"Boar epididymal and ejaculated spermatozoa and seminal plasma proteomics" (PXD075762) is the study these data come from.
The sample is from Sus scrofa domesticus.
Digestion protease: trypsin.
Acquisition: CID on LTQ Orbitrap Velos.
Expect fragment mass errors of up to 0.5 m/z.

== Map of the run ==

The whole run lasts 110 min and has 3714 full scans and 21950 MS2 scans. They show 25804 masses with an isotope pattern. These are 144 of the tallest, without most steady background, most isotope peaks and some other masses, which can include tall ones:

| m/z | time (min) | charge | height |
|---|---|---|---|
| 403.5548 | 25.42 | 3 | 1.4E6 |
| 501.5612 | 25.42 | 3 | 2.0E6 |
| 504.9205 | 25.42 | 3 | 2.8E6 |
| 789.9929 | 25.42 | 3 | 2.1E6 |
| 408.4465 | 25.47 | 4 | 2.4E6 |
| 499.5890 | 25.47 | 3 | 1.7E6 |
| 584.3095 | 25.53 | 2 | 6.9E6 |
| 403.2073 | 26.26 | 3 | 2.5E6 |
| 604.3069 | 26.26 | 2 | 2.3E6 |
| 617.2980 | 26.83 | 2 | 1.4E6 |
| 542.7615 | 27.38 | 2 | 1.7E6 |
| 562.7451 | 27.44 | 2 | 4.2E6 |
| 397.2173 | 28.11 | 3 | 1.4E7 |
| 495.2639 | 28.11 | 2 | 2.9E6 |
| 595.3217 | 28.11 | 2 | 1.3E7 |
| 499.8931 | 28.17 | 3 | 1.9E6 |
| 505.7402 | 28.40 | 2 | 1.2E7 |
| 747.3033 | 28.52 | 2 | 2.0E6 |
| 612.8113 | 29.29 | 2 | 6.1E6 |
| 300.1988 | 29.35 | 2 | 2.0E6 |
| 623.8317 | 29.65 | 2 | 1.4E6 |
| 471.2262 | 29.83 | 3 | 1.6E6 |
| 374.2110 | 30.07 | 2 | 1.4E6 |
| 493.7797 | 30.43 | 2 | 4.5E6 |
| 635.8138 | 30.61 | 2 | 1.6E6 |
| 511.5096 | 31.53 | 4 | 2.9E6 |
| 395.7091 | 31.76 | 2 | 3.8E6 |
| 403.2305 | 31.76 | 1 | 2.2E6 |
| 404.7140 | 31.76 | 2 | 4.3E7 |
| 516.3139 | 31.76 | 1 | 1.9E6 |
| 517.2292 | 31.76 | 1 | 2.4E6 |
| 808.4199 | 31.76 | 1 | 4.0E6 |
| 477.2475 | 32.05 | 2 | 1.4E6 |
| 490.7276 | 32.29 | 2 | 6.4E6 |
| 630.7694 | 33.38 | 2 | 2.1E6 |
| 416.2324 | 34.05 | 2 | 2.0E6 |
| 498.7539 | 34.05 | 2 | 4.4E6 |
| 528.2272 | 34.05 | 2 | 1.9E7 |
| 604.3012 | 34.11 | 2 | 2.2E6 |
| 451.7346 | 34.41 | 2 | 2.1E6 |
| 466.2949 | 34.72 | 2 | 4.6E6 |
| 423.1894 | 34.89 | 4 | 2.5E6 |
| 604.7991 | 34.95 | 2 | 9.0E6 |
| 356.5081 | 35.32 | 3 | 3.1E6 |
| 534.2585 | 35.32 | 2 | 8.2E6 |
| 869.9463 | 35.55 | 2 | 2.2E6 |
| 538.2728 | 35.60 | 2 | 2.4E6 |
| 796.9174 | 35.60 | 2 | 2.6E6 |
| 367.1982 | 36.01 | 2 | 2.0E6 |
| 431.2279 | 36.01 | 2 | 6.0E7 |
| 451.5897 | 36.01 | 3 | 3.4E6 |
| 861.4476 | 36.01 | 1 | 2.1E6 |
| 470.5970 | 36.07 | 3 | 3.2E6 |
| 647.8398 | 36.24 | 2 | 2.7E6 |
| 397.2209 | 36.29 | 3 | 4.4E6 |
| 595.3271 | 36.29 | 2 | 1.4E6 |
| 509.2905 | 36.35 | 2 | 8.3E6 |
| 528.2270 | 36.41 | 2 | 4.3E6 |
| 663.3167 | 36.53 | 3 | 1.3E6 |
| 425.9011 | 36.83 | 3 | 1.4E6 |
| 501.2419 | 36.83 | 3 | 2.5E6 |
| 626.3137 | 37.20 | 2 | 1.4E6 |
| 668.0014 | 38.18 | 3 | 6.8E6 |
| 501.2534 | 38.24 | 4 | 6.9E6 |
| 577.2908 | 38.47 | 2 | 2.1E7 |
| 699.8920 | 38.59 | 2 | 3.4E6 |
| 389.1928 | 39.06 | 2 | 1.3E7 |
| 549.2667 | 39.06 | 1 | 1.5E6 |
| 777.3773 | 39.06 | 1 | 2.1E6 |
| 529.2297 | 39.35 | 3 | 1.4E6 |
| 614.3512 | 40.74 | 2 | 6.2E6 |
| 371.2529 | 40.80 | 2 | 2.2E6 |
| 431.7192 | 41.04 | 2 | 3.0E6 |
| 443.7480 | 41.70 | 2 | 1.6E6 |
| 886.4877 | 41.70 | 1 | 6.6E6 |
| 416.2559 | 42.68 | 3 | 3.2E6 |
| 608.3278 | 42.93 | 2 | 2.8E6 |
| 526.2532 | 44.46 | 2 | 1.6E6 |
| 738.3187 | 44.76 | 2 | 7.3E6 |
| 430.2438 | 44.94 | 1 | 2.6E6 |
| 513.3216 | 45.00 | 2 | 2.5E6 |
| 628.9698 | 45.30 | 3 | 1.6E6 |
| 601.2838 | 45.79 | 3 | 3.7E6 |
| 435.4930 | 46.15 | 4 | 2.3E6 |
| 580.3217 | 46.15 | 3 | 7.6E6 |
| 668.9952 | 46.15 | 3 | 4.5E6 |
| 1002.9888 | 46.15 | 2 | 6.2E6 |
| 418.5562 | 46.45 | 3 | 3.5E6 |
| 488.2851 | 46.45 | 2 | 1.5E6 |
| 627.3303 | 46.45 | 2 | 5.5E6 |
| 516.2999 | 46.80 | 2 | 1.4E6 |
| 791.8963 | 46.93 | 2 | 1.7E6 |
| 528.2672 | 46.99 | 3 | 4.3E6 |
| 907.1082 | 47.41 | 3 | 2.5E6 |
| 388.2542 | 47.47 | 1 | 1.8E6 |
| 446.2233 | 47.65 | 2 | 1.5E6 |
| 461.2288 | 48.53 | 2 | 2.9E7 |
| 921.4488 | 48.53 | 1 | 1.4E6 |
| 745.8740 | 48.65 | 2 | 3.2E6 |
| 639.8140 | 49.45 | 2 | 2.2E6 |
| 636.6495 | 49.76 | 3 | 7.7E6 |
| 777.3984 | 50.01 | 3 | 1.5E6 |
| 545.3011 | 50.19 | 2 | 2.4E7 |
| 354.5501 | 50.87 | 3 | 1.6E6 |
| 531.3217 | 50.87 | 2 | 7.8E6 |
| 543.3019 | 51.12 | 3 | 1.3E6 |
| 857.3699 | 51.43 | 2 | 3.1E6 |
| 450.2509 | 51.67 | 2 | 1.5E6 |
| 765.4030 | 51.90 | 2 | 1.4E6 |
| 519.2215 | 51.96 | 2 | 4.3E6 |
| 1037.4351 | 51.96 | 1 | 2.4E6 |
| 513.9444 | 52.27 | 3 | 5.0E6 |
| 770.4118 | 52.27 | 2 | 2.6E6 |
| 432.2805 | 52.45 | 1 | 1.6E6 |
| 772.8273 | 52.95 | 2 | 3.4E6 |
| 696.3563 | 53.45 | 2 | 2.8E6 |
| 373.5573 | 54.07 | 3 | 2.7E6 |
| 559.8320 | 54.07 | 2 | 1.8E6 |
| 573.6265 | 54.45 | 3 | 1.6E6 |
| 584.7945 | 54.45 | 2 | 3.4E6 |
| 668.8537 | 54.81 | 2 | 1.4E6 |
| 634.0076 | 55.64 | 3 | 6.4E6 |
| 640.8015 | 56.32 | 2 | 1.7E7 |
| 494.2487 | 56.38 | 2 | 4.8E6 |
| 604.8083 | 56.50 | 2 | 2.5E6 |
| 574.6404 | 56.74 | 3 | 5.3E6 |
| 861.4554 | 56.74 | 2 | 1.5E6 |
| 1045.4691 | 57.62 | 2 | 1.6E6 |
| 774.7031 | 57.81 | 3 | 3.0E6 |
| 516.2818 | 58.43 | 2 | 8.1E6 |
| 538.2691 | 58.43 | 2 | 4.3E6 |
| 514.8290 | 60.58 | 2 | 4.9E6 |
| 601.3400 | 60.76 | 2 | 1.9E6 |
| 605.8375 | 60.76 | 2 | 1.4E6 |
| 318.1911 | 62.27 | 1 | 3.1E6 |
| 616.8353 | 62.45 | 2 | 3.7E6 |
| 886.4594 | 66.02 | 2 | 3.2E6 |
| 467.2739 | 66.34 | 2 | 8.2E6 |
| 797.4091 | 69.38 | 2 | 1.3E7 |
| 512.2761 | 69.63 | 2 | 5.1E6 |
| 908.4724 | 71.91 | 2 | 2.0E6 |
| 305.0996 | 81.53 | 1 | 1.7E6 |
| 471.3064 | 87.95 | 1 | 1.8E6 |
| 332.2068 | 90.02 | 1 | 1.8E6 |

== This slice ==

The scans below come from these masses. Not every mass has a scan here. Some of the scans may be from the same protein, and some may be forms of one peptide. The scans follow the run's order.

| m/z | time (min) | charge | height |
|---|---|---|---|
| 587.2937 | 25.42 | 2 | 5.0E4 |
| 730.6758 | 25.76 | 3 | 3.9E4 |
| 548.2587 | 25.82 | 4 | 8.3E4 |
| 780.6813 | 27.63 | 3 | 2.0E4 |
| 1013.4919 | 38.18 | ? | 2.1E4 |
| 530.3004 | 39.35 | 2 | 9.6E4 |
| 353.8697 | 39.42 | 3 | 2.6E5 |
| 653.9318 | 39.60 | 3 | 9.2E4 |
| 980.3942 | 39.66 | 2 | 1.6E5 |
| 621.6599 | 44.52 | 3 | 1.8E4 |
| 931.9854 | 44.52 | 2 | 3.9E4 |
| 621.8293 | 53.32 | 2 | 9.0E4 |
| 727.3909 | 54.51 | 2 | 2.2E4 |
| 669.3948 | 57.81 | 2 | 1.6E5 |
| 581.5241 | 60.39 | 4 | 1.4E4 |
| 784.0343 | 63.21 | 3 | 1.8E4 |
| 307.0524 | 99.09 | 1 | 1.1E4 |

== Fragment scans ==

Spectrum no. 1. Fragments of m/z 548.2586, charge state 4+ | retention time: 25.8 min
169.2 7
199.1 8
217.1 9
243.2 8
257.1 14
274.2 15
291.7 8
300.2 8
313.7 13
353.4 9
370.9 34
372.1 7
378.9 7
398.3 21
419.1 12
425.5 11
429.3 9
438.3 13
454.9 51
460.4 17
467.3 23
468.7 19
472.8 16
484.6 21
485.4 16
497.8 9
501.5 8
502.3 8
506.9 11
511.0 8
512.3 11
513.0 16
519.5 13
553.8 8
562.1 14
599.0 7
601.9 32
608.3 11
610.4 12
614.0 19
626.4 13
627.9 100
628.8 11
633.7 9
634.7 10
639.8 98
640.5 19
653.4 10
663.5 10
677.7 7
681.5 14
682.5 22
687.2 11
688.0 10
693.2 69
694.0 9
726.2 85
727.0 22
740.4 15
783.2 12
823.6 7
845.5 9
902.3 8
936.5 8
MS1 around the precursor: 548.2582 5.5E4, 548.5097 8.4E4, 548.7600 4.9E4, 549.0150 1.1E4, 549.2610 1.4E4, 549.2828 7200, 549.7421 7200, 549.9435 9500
Interpretation: LC(cam)NTHNPVIEENSEDKYK 99%
From: Lymphocyte antigen 6 family member K (LY6K, A0A4X1UTL0)
Ion assignments: 627.9 -> y10(2+) or b16(3+); 639.8 -> y16(3+); 726.2 -> y12(2+); 693.2 -> y17(3+); 370.9 -> b6(2+); 601.9 -> y15(3+); 682.5 -> y5; 484.6 -> y12(3+); 274.2 -> b2; 740.4 -> b6; 438.3 -> y3; 626.4 -> b5; 783.2 -> y13(2+); 419.1 -> y10(3+) or b7(2+); 506.9 -> y8(2+); 608.3 -> b5-18; 902.3 -> y15(2+); 936.5 -> b8; 677.7 -> y11(2+)

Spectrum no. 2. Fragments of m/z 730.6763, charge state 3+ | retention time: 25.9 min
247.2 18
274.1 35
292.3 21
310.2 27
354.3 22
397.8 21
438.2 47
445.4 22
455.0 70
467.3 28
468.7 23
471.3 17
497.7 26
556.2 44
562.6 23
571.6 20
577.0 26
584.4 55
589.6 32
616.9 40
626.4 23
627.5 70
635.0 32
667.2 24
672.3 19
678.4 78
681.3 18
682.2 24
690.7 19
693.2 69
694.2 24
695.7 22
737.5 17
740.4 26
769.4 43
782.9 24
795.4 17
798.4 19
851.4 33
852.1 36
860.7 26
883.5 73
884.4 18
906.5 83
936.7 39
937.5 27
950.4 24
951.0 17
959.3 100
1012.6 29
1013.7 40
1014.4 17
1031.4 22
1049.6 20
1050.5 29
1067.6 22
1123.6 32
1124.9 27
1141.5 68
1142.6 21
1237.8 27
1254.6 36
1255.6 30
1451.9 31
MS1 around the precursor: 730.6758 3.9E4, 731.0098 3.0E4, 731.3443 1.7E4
Same neutral mass as scan 1, at another charge and at about the same time. Recurring here: that scan's b2, b5, b6, b8, y3, y13(2+) and y17(3+).
Interpretation: LC(cam)NTHNPVIEENSEDKYK 99%
From: Lymphocyte antigen 6 family member K (LY6K, A0A4X1UTL0)
Ion assignments: 959.3 -> y16(2+); 883.5 -> y7; 693.2 -> y17(3+); 1141.5 -> y9; 438.2 -> y3; 769.4 -> y6; 1013.7 -> b17-18(2+); 936.7 -> b8; 1254.6 -> y10; 274.1 -> b2; 851.4 -> y14(2+); 589.6 -> b10(2+); 1255.6 -> y10 isotope; 1012.6 -> y8; 310.2 -> y2; 937.5 -> b8 isotope; 740.4 -> b6; 782.9 -> y13(2+); 682.2 -> y5 or b17(3+); 468.7 -> b8(2+); 626.4 -> b5; 292.3 -> y2-18; 1142.6 -> y9 isotope; 571.6 -> y9(2+); 1049.6 -> b9; 884.4 -> y7 isotope; 471.3 -> b4-18

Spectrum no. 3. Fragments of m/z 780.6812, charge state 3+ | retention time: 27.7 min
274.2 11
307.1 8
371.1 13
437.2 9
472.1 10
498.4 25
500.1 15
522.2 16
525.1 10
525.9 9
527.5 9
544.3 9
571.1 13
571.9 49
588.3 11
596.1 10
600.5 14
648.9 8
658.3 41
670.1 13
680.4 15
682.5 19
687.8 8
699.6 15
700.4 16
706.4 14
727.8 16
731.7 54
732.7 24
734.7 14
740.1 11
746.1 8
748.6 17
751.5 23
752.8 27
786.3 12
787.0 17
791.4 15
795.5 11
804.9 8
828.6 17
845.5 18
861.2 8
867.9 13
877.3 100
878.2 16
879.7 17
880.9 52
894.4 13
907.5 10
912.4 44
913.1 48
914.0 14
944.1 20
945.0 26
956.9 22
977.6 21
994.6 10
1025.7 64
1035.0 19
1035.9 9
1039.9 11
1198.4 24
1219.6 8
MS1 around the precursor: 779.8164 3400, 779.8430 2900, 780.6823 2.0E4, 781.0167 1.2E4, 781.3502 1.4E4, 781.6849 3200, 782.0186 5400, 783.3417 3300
Interpretation: SGENEAYQM(ox)GDVSQKTTWHR 99%
From: Single-stranded DNA-binding protein, mitochondrial (SSBP1, A0A8D0RKF5)
Ion assignments: 877.3 -> y14(2+); 731.7 -> y12(2+); 571.9 -> y9(2+); 912.4 -> y15(2+); 658.3 -> y11(2+); 498.4 -> y3; 1198.4 -> b11; 751.5 -> b7; 682.5 -> y5-18; 879.7 -> b8; 828.6 -> y6; 700.4 -> y5; 795.5 -> y13(2+); 588.3 -> b6; 274.2 -> b3; 746.1 -> y19-18(3+); 648.9 -> y11-18(2+)

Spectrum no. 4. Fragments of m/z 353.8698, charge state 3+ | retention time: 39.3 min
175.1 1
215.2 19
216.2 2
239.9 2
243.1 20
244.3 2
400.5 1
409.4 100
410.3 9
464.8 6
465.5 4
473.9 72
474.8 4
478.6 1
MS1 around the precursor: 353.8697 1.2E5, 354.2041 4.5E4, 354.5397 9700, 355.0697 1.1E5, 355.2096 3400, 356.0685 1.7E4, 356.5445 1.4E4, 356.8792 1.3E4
Interpretation: IELPERFR 95%
From: Orthologue of H. sapiens chromosome 20 open reading frame 85 (C20orf85) (C17H20orf85, A5GFM8)
Ion assignments: 409.4 -> y6(2+); 473.9 -> y7(2+); 243.1 -> b2; 215.2 -> a2; 464.8 -> y7-18(2+); 239.9 -> y3(2+); 175.1 -> y1

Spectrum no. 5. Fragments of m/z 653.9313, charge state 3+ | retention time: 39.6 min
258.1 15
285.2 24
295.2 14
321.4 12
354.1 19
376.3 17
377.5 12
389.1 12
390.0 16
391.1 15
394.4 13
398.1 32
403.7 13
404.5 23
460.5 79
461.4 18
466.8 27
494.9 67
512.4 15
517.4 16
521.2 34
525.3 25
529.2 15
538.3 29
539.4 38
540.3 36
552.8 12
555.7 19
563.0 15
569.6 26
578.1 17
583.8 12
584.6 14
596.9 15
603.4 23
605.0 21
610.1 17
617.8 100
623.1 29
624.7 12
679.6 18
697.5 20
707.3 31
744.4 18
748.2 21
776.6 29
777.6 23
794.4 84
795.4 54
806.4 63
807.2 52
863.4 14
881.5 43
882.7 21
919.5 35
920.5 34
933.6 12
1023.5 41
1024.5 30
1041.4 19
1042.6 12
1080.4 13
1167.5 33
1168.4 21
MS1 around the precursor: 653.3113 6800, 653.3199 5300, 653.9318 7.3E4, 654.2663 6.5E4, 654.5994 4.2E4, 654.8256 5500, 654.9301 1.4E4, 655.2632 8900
Interpretation: C(cam)PEC(cam)C(cam)VIC(cam)SPGTYNSR 99%
From: Zona pellucida-binding protein 1 (ZPBP, Q29108)
Ion assignments: 794.4 -> y7; 806.4 -> b6; 795.4 -> y7 isotope; 881.5 -> y8; 539.4 -> y4; 919.5 -> b7; 521.2 -> y9(2+); 707.3 -> b5; 882.7 -> y8 isotope; 697.5 -> y6; 1041.4 -> y9; 578.1 -> y10(2+); 376.3 -> y3; 529.2 -> b4-18; 258.1 -> b2; 1042.6 -> y9 isotope; 583.8 -> b9(2+)

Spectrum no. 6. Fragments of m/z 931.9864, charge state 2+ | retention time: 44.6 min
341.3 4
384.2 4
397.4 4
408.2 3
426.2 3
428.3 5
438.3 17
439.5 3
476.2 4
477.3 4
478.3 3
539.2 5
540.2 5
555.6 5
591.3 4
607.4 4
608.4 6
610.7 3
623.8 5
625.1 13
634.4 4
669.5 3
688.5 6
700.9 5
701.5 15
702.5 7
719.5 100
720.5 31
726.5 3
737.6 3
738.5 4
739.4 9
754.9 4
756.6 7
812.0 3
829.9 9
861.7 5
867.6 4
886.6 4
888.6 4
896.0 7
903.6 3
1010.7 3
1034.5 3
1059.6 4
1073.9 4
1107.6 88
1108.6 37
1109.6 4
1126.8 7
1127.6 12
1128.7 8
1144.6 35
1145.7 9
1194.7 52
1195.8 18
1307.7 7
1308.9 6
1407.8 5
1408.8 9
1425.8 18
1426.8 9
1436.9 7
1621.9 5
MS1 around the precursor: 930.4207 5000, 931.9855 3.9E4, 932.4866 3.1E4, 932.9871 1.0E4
Interpretation: IQGQELSPYQPPSPPPK 99%
From: Phosphatidylethanolamine binding protein 4 (PEBP4, A0A4X1VEI0)
Ion assignments: 719.5 -> y7; 1107.6 -> y10; 1194.7 -> y11; 1108.6 -> y10 isotope; 1144.6 -> b10; 720.5 -> y7 isotope; 1425.8 -> b13; 1195.8 -> y11 isotope; 438.3 -> y4; 701.5 -> y7-18; 1127.6 -> b10-17; 739.4 -> b7-17; 1408.8 -> b13-17; 1145.7 -> b10 isotope; 1426.8 -> b13 isotope; 1128.7 -> b10-17 isotope; 1126.8 -> b10-18; 1307.7 -> y12; 756.6 -> b7; 1436.9 -> y13; 1621.9 -> y15; 1407.8 -> b13-18; 341.3 -> y3; 738.5 -> b7-18; 669.5 -> b6; 439.5 -> y4 isotope; 1010.7 -> y9

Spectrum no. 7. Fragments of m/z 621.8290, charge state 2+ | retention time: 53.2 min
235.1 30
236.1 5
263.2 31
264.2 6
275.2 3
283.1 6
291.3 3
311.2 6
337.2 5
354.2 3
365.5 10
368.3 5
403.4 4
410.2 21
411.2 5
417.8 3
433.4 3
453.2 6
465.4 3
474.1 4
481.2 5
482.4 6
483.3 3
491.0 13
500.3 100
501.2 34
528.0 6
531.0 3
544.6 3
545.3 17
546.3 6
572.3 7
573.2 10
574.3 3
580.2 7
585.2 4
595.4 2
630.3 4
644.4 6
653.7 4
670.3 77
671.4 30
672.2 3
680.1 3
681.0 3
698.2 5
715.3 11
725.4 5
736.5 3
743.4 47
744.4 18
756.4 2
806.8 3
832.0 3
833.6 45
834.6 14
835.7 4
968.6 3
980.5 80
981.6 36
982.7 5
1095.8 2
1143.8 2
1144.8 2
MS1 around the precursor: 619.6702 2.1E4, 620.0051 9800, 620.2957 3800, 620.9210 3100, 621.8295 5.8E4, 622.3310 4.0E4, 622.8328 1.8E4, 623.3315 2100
Interpretation: VYFYGIPQGAK 99%
From: Carbohydrate-binding protein AQN-3 (P24020) (or a close relative)
Ion assignments: 500.3 -> y5; 980.5 -> y9; 670.3 -> y7; 743.4 -> b6; 833.6 -> y8; 981.6 -> y9 isotope; 501.2 -> y5 isotope; 263.2 -> b2; 235.1 -> a2; 671.4 -> y7 isotope; 410.2 -> b3; 744.4 -> b6 isotope; 545.3 -> a4; 834.6 -> y8 isotope; 491.0 -> y9(2+); 715.3 -> a6; 573.2 -> b4; 411.2 -> b3 isotope; 725.4 -> b6-18; 630.3 -> b5; 403.4 -> y4; 275.2 -> y3; 968.6 -> b8; 574.3 -> b4 isotope; 595.4 -> y6-18

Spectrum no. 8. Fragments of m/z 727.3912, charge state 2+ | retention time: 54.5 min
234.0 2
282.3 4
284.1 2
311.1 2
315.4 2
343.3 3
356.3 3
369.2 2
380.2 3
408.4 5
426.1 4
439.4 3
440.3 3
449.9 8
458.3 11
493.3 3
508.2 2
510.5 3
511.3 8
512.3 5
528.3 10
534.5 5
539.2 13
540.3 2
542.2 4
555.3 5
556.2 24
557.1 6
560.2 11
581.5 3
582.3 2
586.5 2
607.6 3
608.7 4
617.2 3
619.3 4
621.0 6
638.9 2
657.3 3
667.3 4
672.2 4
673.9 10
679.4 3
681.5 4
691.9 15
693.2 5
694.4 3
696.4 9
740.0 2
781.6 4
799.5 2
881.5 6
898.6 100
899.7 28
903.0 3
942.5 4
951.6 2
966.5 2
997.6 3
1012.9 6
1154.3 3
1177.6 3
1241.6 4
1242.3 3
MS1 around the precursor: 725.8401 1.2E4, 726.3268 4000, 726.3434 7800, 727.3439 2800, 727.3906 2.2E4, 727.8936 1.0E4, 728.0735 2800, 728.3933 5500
Interpretation: NVN(deam)GGIPQLGSLQR 70%; alternatively none of these 30%
From: Hyaluronidase (SPAM1, A0A8D0XRK2), if the peptide is right
Ion assignments: 898.6 -> y8; 899.7 -> y8 isotope; 556.2 -> b6; 539.2 -> b6-17; 560.2 -> y5; 528.3 -> a6; 449.9 -> y8(2+); 557.1 -> b6 isotope; 881.5 -> y8-17; 781.6 -> b8; 311.1 -> b3-18; 369.2 -> b4-17; 540.3 -> b6-17 isotope; 951.6 -> b10

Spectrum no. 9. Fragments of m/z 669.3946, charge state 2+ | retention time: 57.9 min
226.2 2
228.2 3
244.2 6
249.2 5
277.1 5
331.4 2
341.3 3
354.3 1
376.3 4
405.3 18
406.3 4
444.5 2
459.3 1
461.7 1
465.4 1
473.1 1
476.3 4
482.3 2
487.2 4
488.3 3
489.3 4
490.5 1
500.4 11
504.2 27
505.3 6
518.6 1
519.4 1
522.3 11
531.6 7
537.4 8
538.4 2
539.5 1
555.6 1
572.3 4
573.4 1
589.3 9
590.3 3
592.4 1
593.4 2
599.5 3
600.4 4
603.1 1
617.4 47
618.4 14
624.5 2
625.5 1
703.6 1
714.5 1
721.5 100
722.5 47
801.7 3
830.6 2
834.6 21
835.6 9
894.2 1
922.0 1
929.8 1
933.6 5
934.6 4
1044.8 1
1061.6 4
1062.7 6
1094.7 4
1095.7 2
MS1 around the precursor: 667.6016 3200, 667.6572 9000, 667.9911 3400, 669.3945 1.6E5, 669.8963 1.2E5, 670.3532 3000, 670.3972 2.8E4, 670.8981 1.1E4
Interpretation: YIQVLPSPPVPK 99%
From: Orthologue of H. sapiens chromosome 20 open reading frame 85 (C20orf85) (C17H20orf85, A5GFM8)
Ion assignments: 721.5 -> y7; 617.4 -> b5; 722.5 -> y7 isotope; 504.2 -> b4; 834.6 -> y8; 405.3 -> b3; 618.4 -> b5 isotope; 522.3 -> y10-18(2+); 589.3 -> a5; 835.6 -> y8 isotope; 537.4 -> y5; 505.3 -> b4 isotope; 244.2 -> y2; 933.6 -> y9; 277.1 -> b2; 249.2 -> a2; 476.3 -> a4; 1061.6 -> y10; 487.2 -> b4-17; 406.3 -> b3 isotope; 934.6 -> y9 isotope; 600.4 -> b5-17; 1094.7 -> b10; 599.5 -> b5-18; 1095.7 -> b10 isotope; 538.4 -> y5 isotope; 714.5 -> b6

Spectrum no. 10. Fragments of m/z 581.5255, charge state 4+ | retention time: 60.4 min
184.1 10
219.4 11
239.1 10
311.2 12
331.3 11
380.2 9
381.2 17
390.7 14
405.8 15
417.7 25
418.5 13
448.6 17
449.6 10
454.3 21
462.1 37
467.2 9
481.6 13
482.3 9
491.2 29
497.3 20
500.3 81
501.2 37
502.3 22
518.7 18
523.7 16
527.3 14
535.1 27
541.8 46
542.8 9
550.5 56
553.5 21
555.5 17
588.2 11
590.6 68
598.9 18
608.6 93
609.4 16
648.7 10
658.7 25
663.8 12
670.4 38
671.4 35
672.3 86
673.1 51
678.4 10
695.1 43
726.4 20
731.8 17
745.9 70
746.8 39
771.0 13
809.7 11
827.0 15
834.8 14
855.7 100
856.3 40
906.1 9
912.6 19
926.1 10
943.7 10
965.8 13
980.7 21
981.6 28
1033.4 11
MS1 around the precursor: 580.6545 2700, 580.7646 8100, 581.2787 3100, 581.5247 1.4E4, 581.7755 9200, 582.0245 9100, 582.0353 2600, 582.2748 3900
Relative to scan 7, the neutral mass is about 1080.43 Da heavier. The peaks in common include that scan's y5, y7 and y9.
Interpretation: DSHHPASSFN(deam)VYFYGIPQGAK 70%; alternatively none of these 30%
From: Carbohydrate-binding protein AQN-3 (P24020), if the peptide is right
Ion assignments: 855.7 -> b15(2+); 672.3 -> b12(2+); 500.3 -> y5; 745.9 -> b13(2+); 590.6 -> b11(2+); 670.4 -> y7; 980.7 -> y9; 912.6 -> b16(2+); 239.1 -> b4(2+)

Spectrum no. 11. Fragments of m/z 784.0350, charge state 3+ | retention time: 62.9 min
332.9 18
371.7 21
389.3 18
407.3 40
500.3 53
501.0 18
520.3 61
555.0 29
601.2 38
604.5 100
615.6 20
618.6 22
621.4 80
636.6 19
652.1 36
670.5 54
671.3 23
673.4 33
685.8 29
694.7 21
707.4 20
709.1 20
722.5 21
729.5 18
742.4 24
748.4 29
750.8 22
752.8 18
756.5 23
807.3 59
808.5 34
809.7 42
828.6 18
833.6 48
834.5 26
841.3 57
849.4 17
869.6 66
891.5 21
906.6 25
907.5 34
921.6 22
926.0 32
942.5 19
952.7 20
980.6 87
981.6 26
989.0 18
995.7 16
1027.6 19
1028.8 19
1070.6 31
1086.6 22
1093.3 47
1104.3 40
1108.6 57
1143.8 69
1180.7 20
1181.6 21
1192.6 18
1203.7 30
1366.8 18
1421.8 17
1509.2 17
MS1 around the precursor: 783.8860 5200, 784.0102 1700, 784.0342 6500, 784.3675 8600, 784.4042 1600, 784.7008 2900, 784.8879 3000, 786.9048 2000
Against scan 7, this peptide measures about 1107.44 Da heavier. Shared peaks include scan 7's y5, y7, y8 and y9.
Interpretation: (fo)-DSHHPASSFNVYFYGIPQGAK 55%; alternatively none of these 45%
From: Carbohydrate-binding protein AQN-3 (P24020), if the peptide is right
Ion assignments: 604.5 -> b11(2+); 980.6 -> y9; 1143.8 -> y10; 869.6 -> b15(2+); 1108.6 -> b10; 841.3 -> b14(2+); 670.5 -> y7; 500.3 -> y5; 833.6 -> y8; 1104.3 -> y20(2+); 673.4 -> b6; 926.0 -> b16(2+); 555.0 -> b10(2+); 685.8 -> b12(2+); 834.5 -> y8 isotope; 981.6 -> y9 isotope; 742.4 -> b7-18; 671.3 -> y7 isotope; 752.8 -> y13(2+)

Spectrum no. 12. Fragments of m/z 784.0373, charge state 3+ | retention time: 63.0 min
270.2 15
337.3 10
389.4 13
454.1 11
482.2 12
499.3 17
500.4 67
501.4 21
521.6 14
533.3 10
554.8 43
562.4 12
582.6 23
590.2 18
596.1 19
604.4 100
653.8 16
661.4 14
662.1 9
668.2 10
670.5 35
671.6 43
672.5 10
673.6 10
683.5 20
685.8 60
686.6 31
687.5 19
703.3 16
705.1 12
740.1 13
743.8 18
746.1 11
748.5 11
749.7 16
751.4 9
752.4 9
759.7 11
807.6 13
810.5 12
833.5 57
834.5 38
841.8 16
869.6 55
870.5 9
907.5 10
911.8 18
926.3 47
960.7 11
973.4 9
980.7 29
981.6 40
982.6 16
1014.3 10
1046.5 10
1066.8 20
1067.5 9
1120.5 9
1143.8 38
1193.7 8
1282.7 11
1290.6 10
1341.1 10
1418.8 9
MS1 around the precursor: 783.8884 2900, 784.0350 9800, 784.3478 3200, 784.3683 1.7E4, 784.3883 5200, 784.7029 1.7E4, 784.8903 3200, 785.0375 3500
Compared with scan 7, the neutral mass is about 1107.45 Da heavier. Shared peaks include that scan's y5, y7, y8 and y9.
Interpretation: (fo)-DSHHPASSFNVYFYGIPQGAK 50%; alternatively none of these 50%
From: Carbohydrate-binding protein AQN-3 (P24020), if the peptide is right
Ion assignments: 604.4 -> b11(2+); 500.4 -> y5; 685.8 -> b12(2+); 833.5 -> y8; 869.6 -> b15(2+); 926.3 -> b16(2+); 554.8 -> b10(2+); 834.5 -> y8 isotope; 1143.8 -> y10; 670.5 -> y7; 980.7 -> y9; 501.4 -> y5 isotope; 759.7 -> b13(2+); 337.3 -> b6(2+); 662.1 -> y18(3+); 752.4 -> y13(2+)

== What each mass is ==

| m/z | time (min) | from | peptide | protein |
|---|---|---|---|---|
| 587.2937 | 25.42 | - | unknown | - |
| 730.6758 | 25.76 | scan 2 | LC(cam)NTHNPVIEENSEDKYK | LY6K |
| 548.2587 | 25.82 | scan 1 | LC(cam)NTHNPVIEENSEDKYK | LY6K |
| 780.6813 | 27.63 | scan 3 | SGENEAYQM(ox)GDVSQKTTWHR | SSBP1 |
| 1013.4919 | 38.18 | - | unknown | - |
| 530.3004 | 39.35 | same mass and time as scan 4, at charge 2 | IELPERFR | C17H20orf85 |
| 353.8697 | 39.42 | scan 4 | IELPERFR | C17H20orf85 |
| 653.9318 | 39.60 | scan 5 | C(cam)PEC(cam)C(cam)VIC(cam)SPGTYNSR | ZPBP |
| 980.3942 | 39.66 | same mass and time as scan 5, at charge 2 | C(cam)PEC(cam)C(cam)VIC(cam)SPGTYNSR | ZPBP |
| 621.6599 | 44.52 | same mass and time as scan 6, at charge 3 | IQGQELSPYQPPSPPPK | PEBP4 |
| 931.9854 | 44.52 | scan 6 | IQGQELSPYQPPSPPPK | PEBP4 |
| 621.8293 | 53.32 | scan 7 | VYFYGIPQGAK | Carbohydrate-binding protein AQN-3 (P24020) (or a close relative) |
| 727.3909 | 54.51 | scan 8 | NVN(deam)GGIPQLGSLQR (uncertain) | SPAM1, if the peptide is right |
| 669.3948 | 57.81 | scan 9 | YIQVLPSPPVPK | C17H20orf85 |
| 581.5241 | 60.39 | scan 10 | DSHHPASSFN(deam)VYFYGIPQGAK (uncertain) | Carbohydrate-binding protein AQN-3 (P24020), if the peptide is right |
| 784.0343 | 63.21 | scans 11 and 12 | (fo)-DSHHPASSFNVYFYGIPQGAK (uncertain) | Carbohydrate-binding protein AQN-3 (P24020), if the peptide is right |
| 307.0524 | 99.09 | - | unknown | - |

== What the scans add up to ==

- Scans 4 and 9: 2 peptides of Orthologue of H. sapiens chromosome 20 open reading frame 85 (C20orf85) (C17H20orf85, A5GFM8). These scans cover residues 65-72 and 82-93 of its 137 residues.